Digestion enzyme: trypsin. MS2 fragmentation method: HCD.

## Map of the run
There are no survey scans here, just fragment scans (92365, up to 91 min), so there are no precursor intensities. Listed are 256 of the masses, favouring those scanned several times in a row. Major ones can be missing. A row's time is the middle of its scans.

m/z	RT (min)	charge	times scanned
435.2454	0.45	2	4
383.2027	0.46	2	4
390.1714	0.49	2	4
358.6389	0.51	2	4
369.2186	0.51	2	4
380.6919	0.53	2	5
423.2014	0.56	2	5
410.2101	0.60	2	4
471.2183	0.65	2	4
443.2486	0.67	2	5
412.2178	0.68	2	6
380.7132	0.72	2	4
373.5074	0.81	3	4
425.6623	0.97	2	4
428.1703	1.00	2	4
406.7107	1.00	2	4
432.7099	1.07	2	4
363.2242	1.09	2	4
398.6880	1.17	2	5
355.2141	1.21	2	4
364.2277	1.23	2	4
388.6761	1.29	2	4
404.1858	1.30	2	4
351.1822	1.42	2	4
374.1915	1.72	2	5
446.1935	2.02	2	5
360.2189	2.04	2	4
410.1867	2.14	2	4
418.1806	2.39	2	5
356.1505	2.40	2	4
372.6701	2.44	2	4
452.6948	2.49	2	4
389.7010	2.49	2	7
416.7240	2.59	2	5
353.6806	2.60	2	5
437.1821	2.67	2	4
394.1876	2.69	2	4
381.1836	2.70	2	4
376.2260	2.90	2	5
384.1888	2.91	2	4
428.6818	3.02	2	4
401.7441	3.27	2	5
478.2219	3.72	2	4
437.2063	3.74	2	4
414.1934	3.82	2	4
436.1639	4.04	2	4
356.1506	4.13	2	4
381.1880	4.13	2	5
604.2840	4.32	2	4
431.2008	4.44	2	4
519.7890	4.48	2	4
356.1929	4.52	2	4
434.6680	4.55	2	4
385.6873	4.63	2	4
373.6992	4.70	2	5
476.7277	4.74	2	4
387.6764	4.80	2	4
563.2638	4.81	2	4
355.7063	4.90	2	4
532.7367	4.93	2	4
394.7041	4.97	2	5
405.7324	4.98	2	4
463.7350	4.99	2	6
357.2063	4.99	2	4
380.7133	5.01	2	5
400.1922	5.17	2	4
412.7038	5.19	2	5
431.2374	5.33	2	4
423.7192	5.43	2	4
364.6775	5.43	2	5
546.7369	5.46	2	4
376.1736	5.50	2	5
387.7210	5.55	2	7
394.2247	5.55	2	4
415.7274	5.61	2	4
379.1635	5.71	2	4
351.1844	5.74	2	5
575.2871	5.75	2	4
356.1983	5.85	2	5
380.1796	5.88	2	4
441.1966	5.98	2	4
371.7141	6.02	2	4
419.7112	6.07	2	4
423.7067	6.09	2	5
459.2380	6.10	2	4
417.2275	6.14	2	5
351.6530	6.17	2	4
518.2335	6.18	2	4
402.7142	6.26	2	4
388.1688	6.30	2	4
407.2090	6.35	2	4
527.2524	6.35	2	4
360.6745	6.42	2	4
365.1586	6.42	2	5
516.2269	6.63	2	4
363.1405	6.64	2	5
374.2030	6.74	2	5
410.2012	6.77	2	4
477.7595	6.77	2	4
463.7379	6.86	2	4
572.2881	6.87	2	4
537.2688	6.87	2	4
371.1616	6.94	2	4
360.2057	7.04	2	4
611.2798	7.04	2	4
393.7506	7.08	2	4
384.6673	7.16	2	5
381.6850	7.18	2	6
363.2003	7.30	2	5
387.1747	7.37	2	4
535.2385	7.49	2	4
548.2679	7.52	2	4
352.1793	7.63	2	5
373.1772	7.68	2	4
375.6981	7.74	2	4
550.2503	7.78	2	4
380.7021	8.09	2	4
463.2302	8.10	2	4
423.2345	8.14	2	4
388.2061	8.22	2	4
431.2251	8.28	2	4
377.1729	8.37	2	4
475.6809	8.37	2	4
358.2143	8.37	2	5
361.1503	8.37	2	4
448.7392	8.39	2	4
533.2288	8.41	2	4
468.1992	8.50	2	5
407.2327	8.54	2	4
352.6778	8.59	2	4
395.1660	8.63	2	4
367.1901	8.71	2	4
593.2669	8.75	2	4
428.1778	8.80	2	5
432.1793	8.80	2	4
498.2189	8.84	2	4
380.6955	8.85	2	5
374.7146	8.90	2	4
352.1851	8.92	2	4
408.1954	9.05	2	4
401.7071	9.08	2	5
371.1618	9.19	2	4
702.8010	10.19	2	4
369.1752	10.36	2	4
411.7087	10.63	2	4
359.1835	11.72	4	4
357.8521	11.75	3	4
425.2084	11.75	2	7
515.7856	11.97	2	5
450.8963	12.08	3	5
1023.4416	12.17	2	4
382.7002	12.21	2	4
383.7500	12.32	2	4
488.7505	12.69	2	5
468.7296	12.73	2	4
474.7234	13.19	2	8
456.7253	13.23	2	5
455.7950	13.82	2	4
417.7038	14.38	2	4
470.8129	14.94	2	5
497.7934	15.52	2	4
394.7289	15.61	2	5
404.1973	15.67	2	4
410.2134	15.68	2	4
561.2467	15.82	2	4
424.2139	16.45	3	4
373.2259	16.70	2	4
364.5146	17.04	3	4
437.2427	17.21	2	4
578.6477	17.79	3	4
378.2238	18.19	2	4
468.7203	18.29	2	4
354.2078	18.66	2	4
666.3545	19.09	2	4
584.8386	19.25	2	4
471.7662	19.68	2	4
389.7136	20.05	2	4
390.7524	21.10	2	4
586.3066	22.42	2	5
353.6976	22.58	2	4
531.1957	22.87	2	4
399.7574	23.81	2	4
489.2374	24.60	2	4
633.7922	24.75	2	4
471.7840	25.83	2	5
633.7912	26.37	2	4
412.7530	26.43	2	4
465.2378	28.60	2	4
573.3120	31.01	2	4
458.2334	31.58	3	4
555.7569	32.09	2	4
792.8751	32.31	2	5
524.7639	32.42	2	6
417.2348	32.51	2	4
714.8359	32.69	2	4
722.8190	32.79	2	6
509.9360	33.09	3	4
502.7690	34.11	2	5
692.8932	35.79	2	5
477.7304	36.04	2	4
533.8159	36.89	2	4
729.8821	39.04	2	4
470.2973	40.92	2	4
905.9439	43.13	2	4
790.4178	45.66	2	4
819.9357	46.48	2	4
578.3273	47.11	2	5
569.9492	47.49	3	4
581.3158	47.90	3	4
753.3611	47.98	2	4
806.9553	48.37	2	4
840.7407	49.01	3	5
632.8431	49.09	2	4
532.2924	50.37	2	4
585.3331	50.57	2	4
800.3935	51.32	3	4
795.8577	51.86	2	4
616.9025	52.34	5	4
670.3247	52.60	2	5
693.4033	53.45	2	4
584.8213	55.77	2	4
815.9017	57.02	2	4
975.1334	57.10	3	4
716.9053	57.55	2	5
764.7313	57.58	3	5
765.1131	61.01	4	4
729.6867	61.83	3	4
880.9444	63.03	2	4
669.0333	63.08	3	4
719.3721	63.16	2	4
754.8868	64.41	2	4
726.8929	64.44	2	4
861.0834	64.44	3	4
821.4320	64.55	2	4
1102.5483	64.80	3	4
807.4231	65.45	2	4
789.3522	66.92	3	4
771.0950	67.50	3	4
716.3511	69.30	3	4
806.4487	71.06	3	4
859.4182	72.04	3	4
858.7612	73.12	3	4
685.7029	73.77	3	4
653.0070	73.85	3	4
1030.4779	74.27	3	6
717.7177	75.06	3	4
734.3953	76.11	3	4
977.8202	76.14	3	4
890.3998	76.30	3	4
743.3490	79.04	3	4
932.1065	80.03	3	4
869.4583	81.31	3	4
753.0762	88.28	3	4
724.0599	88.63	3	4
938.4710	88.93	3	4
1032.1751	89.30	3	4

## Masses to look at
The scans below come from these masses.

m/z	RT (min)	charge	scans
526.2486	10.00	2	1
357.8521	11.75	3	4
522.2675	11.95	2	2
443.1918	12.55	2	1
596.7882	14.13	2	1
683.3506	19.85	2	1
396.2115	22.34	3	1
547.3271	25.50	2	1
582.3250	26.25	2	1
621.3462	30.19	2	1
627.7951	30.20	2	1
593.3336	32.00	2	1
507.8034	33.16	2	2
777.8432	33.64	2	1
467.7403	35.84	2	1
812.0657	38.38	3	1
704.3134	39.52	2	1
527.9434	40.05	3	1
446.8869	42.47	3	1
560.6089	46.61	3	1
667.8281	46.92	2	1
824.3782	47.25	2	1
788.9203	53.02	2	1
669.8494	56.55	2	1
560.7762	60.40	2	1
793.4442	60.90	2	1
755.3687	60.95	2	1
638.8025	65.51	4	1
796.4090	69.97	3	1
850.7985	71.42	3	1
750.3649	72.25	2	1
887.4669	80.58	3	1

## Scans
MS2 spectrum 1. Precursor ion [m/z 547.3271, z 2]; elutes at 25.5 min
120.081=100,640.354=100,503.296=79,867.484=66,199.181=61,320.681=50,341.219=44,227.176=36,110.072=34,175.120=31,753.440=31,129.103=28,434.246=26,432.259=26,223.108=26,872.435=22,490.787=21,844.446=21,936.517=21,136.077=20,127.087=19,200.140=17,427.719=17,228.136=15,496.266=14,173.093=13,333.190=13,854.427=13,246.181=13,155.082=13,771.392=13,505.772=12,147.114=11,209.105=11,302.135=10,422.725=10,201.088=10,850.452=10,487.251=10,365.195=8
Candidates, best first:
1. LLNLHAVASR (99%)
Assigned peaks:
- 640.354: y6
- 503.296: y5
- 867.484: y8
- 199.181: a2
- 320.681: y6^2+
- 341.219: b3
- 227.176: b2
- 110.072: H immonium
- 175.120: y1
- 753.440: y7
- 434.246: y8^2+
- 432.259: y4
- 490.787: y9^2+
- 200.140: int(LN-28)
- 228.136: int(LN)
- 333.190: y3
- 209.105: int(HA)
- 850.452: y8-17
- 365.195: int(NLH)

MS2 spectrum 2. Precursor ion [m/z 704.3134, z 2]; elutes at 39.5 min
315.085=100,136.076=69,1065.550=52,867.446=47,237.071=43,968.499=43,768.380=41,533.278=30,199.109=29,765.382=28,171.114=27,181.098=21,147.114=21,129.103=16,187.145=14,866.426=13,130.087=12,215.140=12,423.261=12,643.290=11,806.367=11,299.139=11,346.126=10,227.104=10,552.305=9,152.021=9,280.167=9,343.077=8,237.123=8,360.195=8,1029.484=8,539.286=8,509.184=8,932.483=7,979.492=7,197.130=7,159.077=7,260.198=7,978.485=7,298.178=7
Candidates, best first: unidentified

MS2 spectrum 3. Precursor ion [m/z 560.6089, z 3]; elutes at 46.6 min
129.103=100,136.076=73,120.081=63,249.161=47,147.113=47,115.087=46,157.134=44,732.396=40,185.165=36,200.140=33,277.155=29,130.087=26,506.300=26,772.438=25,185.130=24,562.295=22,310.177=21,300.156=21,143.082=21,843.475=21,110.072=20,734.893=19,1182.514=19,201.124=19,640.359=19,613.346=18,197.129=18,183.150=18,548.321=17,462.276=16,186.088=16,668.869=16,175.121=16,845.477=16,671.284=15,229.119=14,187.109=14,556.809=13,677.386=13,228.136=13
Candidates, best first:
1. AANIKPDADIDMFMK (90%)
Assigned peaks:
- 129.103: y1-18
- 120.081: F immonium
- 147.113: y1
- 115.087: a2
- 130.087: y1-17
- 300.156: int(ADI)
- 143.082: b2
- 1182.514: y10
- 671.284: y5

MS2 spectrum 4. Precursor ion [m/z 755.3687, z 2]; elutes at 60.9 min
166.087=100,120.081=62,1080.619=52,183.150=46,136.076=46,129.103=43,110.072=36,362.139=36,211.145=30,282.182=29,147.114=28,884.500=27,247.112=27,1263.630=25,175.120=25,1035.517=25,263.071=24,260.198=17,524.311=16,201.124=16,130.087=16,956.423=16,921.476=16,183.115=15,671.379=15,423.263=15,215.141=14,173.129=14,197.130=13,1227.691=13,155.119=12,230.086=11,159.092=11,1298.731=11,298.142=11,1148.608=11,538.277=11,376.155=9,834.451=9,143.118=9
Candidates, best first:
1. VM[+15.9949]DLNSYFTYLK (99%)
Assigned peaks:
- 120.081: F immonium
- 136.076: Y immonium
- 129.103: y1-18
- 362.139: b3
- 147.114: y1
- 247.112: b2
- 1263.630: y10
- 1035.517: y8
- 260.198: y2
- 524.311: y4
- 130.087: y1-17
- 921.476: y7
- 183.115: b2-64
- 671.379: y5
- 423.263: y3
- 298.142: b3-64
- 1148.608: y9
- 376.155: int(M[+15.9949]DL)
- 834.451: y6

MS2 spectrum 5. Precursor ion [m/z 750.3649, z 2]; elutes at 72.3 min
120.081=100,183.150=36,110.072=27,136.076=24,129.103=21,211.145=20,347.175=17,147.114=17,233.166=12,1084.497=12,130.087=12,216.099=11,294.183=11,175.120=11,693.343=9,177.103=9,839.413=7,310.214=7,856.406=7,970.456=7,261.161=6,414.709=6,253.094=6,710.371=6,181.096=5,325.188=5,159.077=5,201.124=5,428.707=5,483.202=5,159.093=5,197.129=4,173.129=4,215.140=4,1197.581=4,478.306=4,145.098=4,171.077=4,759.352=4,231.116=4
Candidates, best first:
1. GFPLNMESIMFGR isolated at M+1 (90%)
Assigned peaks:
- 120.081: F immonium
- 347.175: y6-17^2+
- 1084.497: y9
- 175.120: y1
- 693.343: y6-17
- 177.103: a2
- 839.413: y7
- 970.456: y8
- 710.371: y6
- 325.188: int(PLN)
- 1197.581: y10

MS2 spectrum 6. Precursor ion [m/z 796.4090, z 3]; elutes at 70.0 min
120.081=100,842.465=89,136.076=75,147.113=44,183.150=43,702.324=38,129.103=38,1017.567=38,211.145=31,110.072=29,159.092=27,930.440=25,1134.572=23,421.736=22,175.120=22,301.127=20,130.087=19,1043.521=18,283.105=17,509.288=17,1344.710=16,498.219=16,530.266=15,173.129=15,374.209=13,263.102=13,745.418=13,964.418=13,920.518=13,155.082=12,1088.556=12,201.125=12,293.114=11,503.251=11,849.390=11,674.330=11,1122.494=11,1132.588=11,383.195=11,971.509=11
Candidates, best first: unidentified

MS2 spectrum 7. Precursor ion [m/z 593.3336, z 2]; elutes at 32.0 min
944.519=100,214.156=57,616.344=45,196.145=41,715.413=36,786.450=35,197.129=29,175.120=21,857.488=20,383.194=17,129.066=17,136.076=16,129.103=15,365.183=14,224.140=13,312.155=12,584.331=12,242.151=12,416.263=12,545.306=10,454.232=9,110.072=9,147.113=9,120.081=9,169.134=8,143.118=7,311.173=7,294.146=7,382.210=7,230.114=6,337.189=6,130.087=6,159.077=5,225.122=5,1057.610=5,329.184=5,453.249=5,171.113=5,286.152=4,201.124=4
Candidates, best first:
1. QISAAVAELQR (99%)
Assigned peaks:
- 944.519: y9
- 214.156: a2
- 616.344: y5
- 715.413: y6
- 786.450: y7
- 175.120: y1
- 857.488: y8
- 383.194: b4-17
- 224.140: b2-18
- 312.155: b3-17
- 584.331: parent-18^2+
- 242.151: b2
- 416.263: y3
- 545.306: y4
- 454.232: b5-17
- 143.118: int(AV-28)
- 311.173: b3-18
- 382.210: b4-18
- 230.114: int(SAA)
- 159.077: int(SA)
- 225.122: b2-17
- 1057.610: y10
- 329.184: b3
- 453.249: b5-18
- 171.113: int(AV)
- 286.152: y2-17
- 201.124: int(IS)

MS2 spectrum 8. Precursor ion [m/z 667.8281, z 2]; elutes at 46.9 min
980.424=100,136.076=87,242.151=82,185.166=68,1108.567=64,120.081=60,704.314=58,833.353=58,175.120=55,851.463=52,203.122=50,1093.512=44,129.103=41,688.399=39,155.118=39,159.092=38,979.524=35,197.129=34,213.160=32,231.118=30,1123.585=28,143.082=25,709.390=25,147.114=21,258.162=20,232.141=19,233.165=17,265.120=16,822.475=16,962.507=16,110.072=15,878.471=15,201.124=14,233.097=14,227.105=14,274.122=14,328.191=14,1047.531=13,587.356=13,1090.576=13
Candidates, best first:
1. AAVLFEGGNWDR (99%)
Assigned peaks:
- 980.424: y8
- 242.151: b3
- 120.081: F immonium
- 704.314: y6
- 833.353: y7
- 175.120: y1
- 1093.512: y9
- 159.092: W immonium
- 143.082: b2

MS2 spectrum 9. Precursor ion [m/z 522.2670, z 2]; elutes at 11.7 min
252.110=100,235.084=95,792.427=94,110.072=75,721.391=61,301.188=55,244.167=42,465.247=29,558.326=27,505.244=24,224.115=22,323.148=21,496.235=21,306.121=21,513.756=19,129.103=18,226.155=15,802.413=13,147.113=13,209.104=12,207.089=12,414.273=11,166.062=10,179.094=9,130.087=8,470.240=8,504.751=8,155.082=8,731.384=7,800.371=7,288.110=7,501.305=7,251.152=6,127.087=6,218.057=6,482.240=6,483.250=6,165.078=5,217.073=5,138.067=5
Candidates, best first:
1. NHAYGSLGPK (99%)
Assigned peaks:
- 252.110: b2
- 235.084: b2-17
- 792.427: y8
- 110.072: H immonium
- 721.391: y7
- 301.188: y3
- 244.167: y2
- 465.247: y9^2+
- 558.326: y6
- 224.115: a2
- 323.148: b3
- 306.121: b3-17
- 513.756: parent-17^2+
- 129.103: y1-18
- 226.155: y2-18
- 147.113: y1
- 209.104: int(HA)
- 414.273: y4
- 130.087: y1-17
- 155.082: int(GP)
- 800.371: b8
- 501.305: y5
- 127.087: int(GP-28)

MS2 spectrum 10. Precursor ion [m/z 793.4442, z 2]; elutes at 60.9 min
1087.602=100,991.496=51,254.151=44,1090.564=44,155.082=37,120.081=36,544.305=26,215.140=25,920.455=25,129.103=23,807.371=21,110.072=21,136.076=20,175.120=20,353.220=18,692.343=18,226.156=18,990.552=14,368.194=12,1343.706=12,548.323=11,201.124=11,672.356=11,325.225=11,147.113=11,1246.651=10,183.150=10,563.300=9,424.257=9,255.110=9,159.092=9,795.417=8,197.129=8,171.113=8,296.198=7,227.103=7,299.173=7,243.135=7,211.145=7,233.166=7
Candidates, best first:
1. IGQSLPPTMIPYLR (90%)
Assigned peaks:
- 1087.602: y9
- 544.305: y9^2+
- 136.076: Y immonium
- 175.120: y1
- 990.552: y8
- 368.194: b4-18
- 548.323: y4
- 171.113: b2
- 299.173: b3
Another precursor seems to contribute: ELPGVVALDEGVMTR, 2+, precursor 793.42. Ions: b2 243.135, y5 563.300, y6 692.343, y7 807.371, y8 920.455, y9 991.496, y10 1090.564, y12 1246.651, y13 1343.706

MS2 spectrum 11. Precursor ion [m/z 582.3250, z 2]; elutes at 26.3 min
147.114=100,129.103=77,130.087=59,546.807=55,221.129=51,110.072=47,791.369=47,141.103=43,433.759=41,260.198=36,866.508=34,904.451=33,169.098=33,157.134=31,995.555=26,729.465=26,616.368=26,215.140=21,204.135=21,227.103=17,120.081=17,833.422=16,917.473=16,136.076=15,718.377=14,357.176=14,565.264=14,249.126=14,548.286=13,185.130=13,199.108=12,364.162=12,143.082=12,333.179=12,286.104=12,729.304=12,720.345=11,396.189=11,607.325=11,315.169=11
Candidates, best first:
1. APEHLNELLK (99%)
Assigned peaks:
- 147.114: y1
- 129.103: y1-18
- 130.087: y1-17
- 546.807: y9^2+
- 110.072: H immonium
- 791.369: b7
- 141.103: a2
- 433.759: y7^2+
- 260.198: y2
- 866.508: y7
- 904.451: b8
- 169.098: b2
- 995.555: y8
- 616.368: y5
- 227.103: int(PE)
- 357.176: int(LNE)
- 548.286: b5
- 199.108: int(PE-28)
- 364.162: int(PEH)
- 396.189: b7^2+

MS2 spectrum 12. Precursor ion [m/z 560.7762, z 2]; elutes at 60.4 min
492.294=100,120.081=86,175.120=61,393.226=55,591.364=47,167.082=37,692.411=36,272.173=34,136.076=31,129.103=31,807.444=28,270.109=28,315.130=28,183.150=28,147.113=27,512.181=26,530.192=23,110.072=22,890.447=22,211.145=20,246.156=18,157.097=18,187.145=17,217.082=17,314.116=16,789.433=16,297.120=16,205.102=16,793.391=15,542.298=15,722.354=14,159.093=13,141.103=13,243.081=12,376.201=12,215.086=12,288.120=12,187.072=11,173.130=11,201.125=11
Candidates, best first:
1. [-17.0265]-QMADTVVFAR (99%)
Assigned peaks:
- 492.294: y4
- 120.081: F immonium
- 175.120: y1
- 393.226: y3
- 591.364: y5
- 692.411: y6
- 807.444: y7
- 270.109: int(ADT-18)
- 512.181: b5-18
- 530.192: b5
- 246.156: y2
- 217.082: int(DT)
- 314.116: b3
- 789.433: y7-18
- 243.081: b2
- 376.201: y3-17
- 215.086: a2
- 288.120: int(ADT)
- 187.072: int(AD)
- 173.130: int(TV-28)
- 201.125: int(TV)

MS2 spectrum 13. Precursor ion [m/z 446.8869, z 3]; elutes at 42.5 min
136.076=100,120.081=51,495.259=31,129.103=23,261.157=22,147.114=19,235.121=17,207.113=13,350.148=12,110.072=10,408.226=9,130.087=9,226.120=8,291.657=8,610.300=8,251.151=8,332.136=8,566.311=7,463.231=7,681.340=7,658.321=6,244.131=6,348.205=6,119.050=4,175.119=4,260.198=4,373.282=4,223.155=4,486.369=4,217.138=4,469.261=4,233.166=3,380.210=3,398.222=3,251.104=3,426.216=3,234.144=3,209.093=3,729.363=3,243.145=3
Candidates, best first:
1. DPHLFAYSFNK (99%)
Assigned peaks:
- 136.076: Y immonium
- 120.081: F immonium
- 495.259: y4
- 129.103: y1-18
- 261.157: y2
- 147.114: y1
- 235.121: int(PH)
- 350.148: b3
- 110.072: H immonium
- 408.226: y3
- 130.087: y1-17
- 610.300: b5
- 251.151: int(HL)
- 332.136: b3-18
- 566.311: int(PHLFA)
- 463.231: b4
- 681.340: b6
- 658.321: y5
- 244.131: y2-17
- 348.205: int(PHL)
- 223.155: int(HL-28)
- 469.261: int(HLFA)
- 398.222: int(HLF)
- 251.104: int(YS)
- 729.363: y6
- 243.145: y2-18

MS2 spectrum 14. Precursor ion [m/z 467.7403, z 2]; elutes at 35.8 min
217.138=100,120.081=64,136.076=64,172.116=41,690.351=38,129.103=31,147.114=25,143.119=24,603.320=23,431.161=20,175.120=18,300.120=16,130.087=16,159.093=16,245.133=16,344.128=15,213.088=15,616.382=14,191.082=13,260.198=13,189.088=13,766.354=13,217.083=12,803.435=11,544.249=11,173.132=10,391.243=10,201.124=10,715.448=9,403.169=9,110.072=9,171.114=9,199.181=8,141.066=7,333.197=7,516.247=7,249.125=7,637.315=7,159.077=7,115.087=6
Candidates, best first:
1. MLSPDMIK (99%)
Assigned peaks:
- 217.138: a2
- 690.351: y6
- 129.103: y1-18
- 147.114: y1
- 603.320: y5
- 431.161: int(SPDM)
- 300.120: int(SPD)
- 130.087: y1-17
- 245.133: b2
- 344.128: int(PDM)
- 260.198: y2
- 803.435: y7
- 544.249: b5
- 391.243: y3

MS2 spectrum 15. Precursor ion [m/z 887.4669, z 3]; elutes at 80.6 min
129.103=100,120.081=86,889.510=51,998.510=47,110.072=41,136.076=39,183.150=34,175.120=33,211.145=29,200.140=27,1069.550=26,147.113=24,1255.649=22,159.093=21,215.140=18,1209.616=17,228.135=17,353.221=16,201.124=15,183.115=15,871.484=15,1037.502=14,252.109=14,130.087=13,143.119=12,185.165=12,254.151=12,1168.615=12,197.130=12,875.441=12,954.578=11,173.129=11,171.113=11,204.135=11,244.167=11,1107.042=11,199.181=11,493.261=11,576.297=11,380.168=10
Candidates, best first:
1. QVGLFYEEALAALSVAPLNQHFDK (90%)
Assigned peaks:
- 129.103: y1-18
- 120.081: F immonium
- 998.510: y8
- 110.072: H immonium
- 136.076: Y immonium
- 183.150: int(PL-28)
- 211.145: int(PL)
- 200.140: a2
- 1069.550: y9
- 147.113: y1
- 1255.649: y11
- 228.135: b2
- 201.124: int(LS)
- 183.115: int(LS-18)
- 1037.502: b9
- 130.087: y1-17
- 143.119: int(GL-28)
- 1168.615: y10
- 173.129: int(LS-28)
- 171.113: int(GL)
- 576.297: y10-17^2+
- 380.168: int(NQH)

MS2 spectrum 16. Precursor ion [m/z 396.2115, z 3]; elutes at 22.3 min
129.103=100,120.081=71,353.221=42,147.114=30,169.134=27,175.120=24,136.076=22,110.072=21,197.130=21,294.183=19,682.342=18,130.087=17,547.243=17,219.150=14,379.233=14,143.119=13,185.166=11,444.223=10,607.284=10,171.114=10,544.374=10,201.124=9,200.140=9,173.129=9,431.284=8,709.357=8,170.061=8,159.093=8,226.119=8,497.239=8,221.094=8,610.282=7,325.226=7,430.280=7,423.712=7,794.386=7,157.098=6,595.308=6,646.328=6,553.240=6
Candidates, best first:
1. VGLAHVNSDFK (99%)
Assigned peaks:
- 129.103: a2
- 120.081: F immonium
- 147.114: y1
- 110.072: H immonium
- 294.183: y2
- 130.087: y1-17
- 143.119: int(GL-28)
- 171.114: int(GL)
- 709.357: y6
- 610.282: y5
- 423.712: y7^2+
- 157.098: b2

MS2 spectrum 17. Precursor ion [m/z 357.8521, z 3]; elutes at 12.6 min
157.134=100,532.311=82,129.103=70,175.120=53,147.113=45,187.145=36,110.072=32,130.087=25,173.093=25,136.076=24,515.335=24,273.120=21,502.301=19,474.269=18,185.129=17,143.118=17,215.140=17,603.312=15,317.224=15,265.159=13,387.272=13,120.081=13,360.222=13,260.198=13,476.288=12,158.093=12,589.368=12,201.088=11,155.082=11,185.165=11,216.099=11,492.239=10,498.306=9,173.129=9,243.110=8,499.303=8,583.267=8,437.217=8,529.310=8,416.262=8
Candidates, best first: none found

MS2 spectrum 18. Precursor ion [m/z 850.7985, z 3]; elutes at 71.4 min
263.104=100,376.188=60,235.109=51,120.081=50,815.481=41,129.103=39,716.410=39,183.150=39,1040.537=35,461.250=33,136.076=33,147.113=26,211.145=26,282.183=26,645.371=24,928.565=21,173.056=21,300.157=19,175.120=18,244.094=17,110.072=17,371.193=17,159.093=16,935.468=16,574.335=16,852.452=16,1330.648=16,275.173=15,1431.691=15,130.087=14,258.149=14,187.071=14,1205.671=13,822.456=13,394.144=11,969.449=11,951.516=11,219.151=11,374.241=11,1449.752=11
Candidates, best first:
1. GESVRPPVSLSVDEGLLVAALGTAGR (90%)
Assigned peaks:
- 815.481: y9
- 716.410: y8
- 461.250: y5
- 645.371: y7
- 928.565: y10
- 300.157: int(EGL)
- 175.120: y1
- 574.335: y6
- 187.071: b2
- 822.456: b8

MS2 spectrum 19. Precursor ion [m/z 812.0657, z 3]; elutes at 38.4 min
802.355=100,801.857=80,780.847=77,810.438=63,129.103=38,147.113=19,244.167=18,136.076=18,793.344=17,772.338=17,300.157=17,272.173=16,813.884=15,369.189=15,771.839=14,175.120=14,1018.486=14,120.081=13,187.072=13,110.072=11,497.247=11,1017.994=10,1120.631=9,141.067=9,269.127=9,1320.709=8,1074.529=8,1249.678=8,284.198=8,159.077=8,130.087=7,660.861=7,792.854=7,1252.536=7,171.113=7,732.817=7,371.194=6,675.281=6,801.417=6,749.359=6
Candidates, best first:
1. GTQITLYLRDDDKYEYSEPK (90%)
Assigned peaks:
- 129.103: y1-18
- 147.113: y1
- 244.167: y2
- 136.076: Y immonium
- 1018.486: y16^2+ isotope
- 1017.994: y16^2+
- 141.067: b2-18
- 269.127: b3-18
- 1074.529: y17^2+
- 159.077: b2
- 130.087: y1-17

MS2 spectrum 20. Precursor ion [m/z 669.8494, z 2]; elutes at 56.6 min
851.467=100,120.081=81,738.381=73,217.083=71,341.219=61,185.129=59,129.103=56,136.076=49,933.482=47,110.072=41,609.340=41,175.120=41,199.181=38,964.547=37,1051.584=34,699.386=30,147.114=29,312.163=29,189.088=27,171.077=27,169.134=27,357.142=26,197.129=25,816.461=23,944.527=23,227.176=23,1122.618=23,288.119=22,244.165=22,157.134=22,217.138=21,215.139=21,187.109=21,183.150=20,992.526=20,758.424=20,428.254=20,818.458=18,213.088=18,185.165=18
Candidates, best first:
1. ADTSLLESTVFR (75%)
Assigned peaks:
- 851.467: y7
- 120.081: F immonium
- 738.381: y6
- 609.340: y5
- 175.120: y1
- 964.547: y8
- 1051.584: y9
- 357.142: b4-18
- 288.119: b3

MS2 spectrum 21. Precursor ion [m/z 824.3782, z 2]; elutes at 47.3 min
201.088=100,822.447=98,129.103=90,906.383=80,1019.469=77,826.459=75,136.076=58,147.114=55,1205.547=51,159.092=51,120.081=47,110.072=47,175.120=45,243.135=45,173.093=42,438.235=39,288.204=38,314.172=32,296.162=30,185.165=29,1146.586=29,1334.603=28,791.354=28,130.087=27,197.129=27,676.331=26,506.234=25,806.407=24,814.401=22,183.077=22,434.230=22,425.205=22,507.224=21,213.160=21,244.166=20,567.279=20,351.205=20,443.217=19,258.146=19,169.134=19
Candidates, best first:
1. EALEWLDDNQSAEK (99%)
Assigned peaks:
- 201.088: b2
- 129.103: y1-18
- 906.383: y8
- 1019.469: y9
- 147.114: y1
- 1205.547: y10
- 159.092: W immonium
- 243.135: int(LE)
- 173.093: a2
- 314.172: b3
- 296.162: b3-18
- 1334.603: y11
- 791.354: y7
- 130.087: y1-17
- 676.331: y6
- 183.077: b2-18
- 434.230: y4
- 425.205: b4-18
- 443.217: b4
- 258.146: y2-18

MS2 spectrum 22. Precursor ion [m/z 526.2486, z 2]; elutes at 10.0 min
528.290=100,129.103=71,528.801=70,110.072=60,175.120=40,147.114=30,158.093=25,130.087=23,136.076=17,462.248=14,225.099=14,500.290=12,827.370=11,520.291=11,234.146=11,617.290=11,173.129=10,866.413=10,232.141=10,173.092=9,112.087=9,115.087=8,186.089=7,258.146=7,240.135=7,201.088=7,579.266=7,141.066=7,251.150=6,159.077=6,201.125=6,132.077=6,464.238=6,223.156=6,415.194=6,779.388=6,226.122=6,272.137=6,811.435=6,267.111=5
Candidates, best first:
1. NASSIDESTK (99%)
Assigned peaks:
- 129.103: y1-18
- 147.114: y1
- 158.093: a2
- 130.087: y1-17
- 866.413: y8
- 186.089: b2
- 579.266: y5
- 464.238: y4
- 779.388: y7

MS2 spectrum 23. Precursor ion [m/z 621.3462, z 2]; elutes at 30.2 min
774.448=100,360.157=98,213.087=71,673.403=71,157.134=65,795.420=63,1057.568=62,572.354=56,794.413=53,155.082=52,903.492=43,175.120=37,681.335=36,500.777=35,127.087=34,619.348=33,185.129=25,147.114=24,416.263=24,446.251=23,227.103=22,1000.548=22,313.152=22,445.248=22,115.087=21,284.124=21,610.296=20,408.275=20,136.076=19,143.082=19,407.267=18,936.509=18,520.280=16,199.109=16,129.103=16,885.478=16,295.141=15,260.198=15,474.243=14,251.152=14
Candidates, best first:
1. ALGPETTGVIQR (99%)
Assigned peaks:
- 774.448: y7
- 673.403: y6
- 157.134: a2
- 1057.568: y10
- 572.354: y5
- 155.082: int(GP)
- 903.492: y8
- 175.120: y1
- 500.777: y9^2+
- 127.087: int(GP-28)
- 185.129: b2
- 416.263: y3
- 227.103: int(PE)
- 1000.548: y9
- 284.124: int(GPE)
- 520.280: y10-18^2+
- 199.109: int(PE-28)
- 885.478: y8-18

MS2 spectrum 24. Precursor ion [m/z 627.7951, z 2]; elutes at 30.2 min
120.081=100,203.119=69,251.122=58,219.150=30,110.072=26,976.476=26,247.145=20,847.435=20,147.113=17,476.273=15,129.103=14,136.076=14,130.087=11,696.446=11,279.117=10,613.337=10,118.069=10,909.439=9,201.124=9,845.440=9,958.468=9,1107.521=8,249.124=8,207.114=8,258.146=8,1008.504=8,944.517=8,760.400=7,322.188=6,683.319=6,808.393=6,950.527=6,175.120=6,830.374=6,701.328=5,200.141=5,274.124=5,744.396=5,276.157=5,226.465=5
Candidates, best first:
1. FMESFHSLEK (99%)
Assigned peaks:
- 120.081: F immonium
- 251.122: a2
- 110.072: H immonium
- 976.476: y8
- 847.435: y7
- 147.113: y1
- 476.273: y4
- 129.103: y1-18
- 130.087: y1-17
- 279.117: b2
- 613.337: y5
- 201.124: int(SL)
- 958.468: y8-18
- 1107.521: y9
- 258.146: y2-18
- 760.400: y6
- 276.157: y2

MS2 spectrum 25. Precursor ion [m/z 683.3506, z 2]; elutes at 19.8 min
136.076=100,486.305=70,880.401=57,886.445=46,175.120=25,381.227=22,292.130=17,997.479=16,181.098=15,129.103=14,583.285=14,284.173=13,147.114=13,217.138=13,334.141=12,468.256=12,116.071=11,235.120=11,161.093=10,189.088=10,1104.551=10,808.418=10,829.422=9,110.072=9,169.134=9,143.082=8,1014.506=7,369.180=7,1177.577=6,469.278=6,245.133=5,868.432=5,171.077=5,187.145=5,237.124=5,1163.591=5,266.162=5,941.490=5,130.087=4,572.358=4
Candidates, best first:
1. IMYSNRDPTIR (90%)
Assigned peaks:
- 136.076: Y immonium
- 486.305: y4
- 880.401: b7
- 175.120: y1
- 217.138: a2
- 1104.551: y9-17
- 469.278: y4-17
- 245.133: b2
- 941.490: y8-17
Another precursor seems to contribute: STYQGFVDSPHK, 2+, precursor 683.33. Ions: y1 147.114, b2 189.088, y2 284.173, y3 381.227, y4 468.256, y5 583.285, y7 829.422, y8 886.445, y9 1014.506

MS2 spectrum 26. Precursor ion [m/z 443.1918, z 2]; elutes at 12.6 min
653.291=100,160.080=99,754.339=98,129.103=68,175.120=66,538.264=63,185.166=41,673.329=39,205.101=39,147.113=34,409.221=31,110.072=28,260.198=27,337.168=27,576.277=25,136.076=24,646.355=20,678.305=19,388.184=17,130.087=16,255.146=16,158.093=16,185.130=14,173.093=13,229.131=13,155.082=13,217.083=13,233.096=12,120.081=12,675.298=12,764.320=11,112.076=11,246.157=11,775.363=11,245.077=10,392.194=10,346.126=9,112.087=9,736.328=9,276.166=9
Candidates, best first:
1. MTDEYAR (99%)
Assigned peaks:
- 653.291: y5
- 754.339: y6
- 175.120: y1
- 538.264: y4
- 205.101: a2
- 409.221: y3
- 136.076: Y immonium
- 158.093: y1-17
- 229.131: y2-17
- 217.083: int(TD)
- 233.096: b2
- 246.157: y2
- 245.077: int(DE)
- 392.194: y3-17
- 346.126: int(TDE)
- 112.087: R-17 immonium
- 736.328: y6-18

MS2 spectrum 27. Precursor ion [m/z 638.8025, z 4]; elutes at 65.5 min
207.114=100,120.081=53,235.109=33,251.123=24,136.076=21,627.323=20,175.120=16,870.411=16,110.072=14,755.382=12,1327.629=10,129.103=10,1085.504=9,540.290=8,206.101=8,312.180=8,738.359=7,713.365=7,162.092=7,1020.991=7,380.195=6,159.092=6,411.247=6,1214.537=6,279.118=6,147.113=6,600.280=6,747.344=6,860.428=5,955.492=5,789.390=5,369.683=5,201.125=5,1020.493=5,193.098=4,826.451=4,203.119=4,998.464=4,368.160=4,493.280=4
Candidates, best first:
1. SFMFGYLEHILESQDQSEVHR (99%)
Assigned peaks:
- 207.114: a2
- 120.081: F immonium
- 235.109: b2
- 251.123: int(FM-28)
- 136.076: Y immonium
- 627.323: y5
- 175.120: y1
- 870.411: y7
- 110.072: H immonium
- 755.382: y6
- 1327.629: y11
- 1085.504: y9
- 540.290: y4
- 312.180: y2
- 738.359: y6-17
- 1020.991: y17^2+ isotope
- 380.195: int(LEH)
- 411.247: y3
- 1214.537: y10
- 279.118: int(FM)
- 789.390: y13^2+
- 369.683: y6-17^2+
- 1020.493: y17^2+
- 998.464: y8
- 368.160: int(FGY)
- 493.280: int(LEHI)

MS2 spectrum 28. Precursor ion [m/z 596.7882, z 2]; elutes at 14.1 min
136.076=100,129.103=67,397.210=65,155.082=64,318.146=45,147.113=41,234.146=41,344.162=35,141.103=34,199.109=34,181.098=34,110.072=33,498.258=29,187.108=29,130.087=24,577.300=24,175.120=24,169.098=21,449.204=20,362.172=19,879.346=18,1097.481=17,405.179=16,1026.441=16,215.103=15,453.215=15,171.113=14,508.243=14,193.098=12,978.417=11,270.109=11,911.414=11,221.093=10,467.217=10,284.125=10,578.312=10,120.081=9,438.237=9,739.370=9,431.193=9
Candidates, best first:
1. ISSDEGGVEATK (60%)
Assigned peaks:
- 129.103: y1-18
- 147.113: y1
- 130.087: y1-17
- 453.215: y9^2+

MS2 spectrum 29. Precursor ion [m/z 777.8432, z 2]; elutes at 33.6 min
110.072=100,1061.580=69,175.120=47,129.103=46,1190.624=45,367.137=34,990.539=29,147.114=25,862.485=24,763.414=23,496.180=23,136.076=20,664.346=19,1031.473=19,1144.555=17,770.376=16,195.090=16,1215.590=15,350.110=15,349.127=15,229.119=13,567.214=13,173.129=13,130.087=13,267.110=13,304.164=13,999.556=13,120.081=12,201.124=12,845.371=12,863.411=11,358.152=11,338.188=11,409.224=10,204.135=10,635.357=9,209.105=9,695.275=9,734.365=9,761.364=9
Candidates, best first:
1. LDADNYETDEELK (90%)
Assigned peaks:
- 129.103: y1-18
- 147.114: y1
- 136.076: Y immonium
- 229.119: b2
- 130.087: y1-17
- 201.124: a2
- 863.411: y7
- 734.365: y6

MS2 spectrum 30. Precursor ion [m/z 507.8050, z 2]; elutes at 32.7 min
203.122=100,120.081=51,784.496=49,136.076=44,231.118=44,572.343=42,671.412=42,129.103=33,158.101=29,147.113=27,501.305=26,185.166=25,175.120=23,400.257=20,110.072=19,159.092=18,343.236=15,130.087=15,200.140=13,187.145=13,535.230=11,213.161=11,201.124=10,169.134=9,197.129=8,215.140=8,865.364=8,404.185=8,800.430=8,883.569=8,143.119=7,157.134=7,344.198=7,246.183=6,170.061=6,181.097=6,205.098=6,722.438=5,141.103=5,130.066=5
Candidates, best first:
1. MVIVATGPVK (99%)
Assigned peaks:
- 203.122: a2
- 784.496: y8
- 231.118: b2
- 572.343: y6
- 671.412: y7
- 129.103: y1-18
- 147.113: y1
- 501.305: y5
- 185.166: int(VI-28)
- 400.257: y4
- 343.236: y3
- 130.087: y1-17
- 213.161: int(VI)
- 169.134: int(PV-28)
- 197.129: int(PV)
- 883.569: y9
- 344.198: b3
- 246.183: y2

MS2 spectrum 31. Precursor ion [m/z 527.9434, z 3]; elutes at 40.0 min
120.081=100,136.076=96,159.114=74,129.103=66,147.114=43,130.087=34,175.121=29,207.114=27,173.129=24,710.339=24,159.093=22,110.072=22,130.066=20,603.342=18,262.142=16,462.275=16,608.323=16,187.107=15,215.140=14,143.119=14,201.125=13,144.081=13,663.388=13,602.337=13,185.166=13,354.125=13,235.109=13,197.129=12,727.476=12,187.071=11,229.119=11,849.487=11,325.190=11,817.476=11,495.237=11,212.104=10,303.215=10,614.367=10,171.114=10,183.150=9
Candidates, best first:
1. SVEGVLDEKYPAFK (60%)
Assigned peaks:
- 120.081: F immonium
- 136.076: Y immonium
- 159.114: a2
- 129.103: y1-18
- 147.114: y1
- 130.087: y1-17
- 462.275: y4
- 187.107: b2
- 201.125: int(VE-28)
- 187.071: int(EG)
- 229.119: int(VE)

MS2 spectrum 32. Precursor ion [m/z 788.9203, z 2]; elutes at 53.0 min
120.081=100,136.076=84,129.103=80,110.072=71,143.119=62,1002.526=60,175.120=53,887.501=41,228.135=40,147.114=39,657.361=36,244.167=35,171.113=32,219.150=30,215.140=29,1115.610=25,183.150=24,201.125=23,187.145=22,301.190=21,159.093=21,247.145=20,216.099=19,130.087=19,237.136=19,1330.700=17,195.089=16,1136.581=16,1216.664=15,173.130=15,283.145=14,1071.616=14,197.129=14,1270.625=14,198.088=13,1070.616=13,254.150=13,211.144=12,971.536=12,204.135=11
Candidates, best first:
1. VFNTLDGSLVQEVR (90%)
Assigned peaks:
- 120.081: F immonium
- 1002.526: y9
- 175.120: y1
- 887.501: y8
- 219.150: a2
- 1115.610: y10
- 247.145: b2
- 1330.700: y12
- 1216.664: y11

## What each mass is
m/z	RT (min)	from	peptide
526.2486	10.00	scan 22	NASSIDESTK
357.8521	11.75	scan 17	unassigned
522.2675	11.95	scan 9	NHAYGSLGPK
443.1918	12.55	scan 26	MTDEYAR
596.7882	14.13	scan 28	ISSDEGGVEATK (uncertain)
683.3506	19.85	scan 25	IMYSNRDPTIR
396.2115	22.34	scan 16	VGLAHVNSDFK
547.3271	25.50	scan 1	LLNLHAVASR
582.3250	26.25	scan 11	APEHLNELLK
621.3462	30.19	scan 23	ALGPETTGVIQR
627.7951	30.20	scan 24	FMESFHSLEK
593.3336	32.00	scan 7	QISAAVAELQR
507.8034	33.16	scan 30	MVIVATGPVK
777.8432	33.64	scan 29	LDADNYETDEELK
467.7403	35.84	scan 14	MLSPDMIK
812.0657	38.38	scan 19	GTQITLYLRDDDKYEYSEPK
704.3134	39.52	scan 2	unassigned
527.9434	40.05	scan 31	SVEGVLDEKYPAFK (uncertain)
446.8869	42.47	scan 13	DPHLFAYSFNK
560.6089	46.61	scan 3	AANIKPDADIDMFMK
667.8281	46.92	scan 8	AAVLFEGGNWDR
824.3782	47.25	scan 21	EALEWLDDNQSAEK
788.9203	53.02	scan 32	VFNTLDGSLVQEVR
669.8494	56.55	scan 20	ADTSLLESTVFR (uncertain)
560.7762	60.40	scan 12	[-17.0265]-QMADTVVFAR
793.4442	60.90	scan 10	IGQSLPPTMIPYLR
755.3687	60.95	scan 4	VM[+15.9949]DLNSYFTYLK
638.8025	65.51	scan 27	SFMFGYLEHILESQDQSEVHR
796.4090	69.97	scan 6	unassigned
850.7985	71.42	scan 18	GESVRPPVSLSVDEGLLVAALGTAGR
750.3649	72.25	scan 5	GFPLNMESIMFGR isolated at M+1
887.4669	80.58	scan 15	QVGLFYEEALAALSVAPLNQHFDK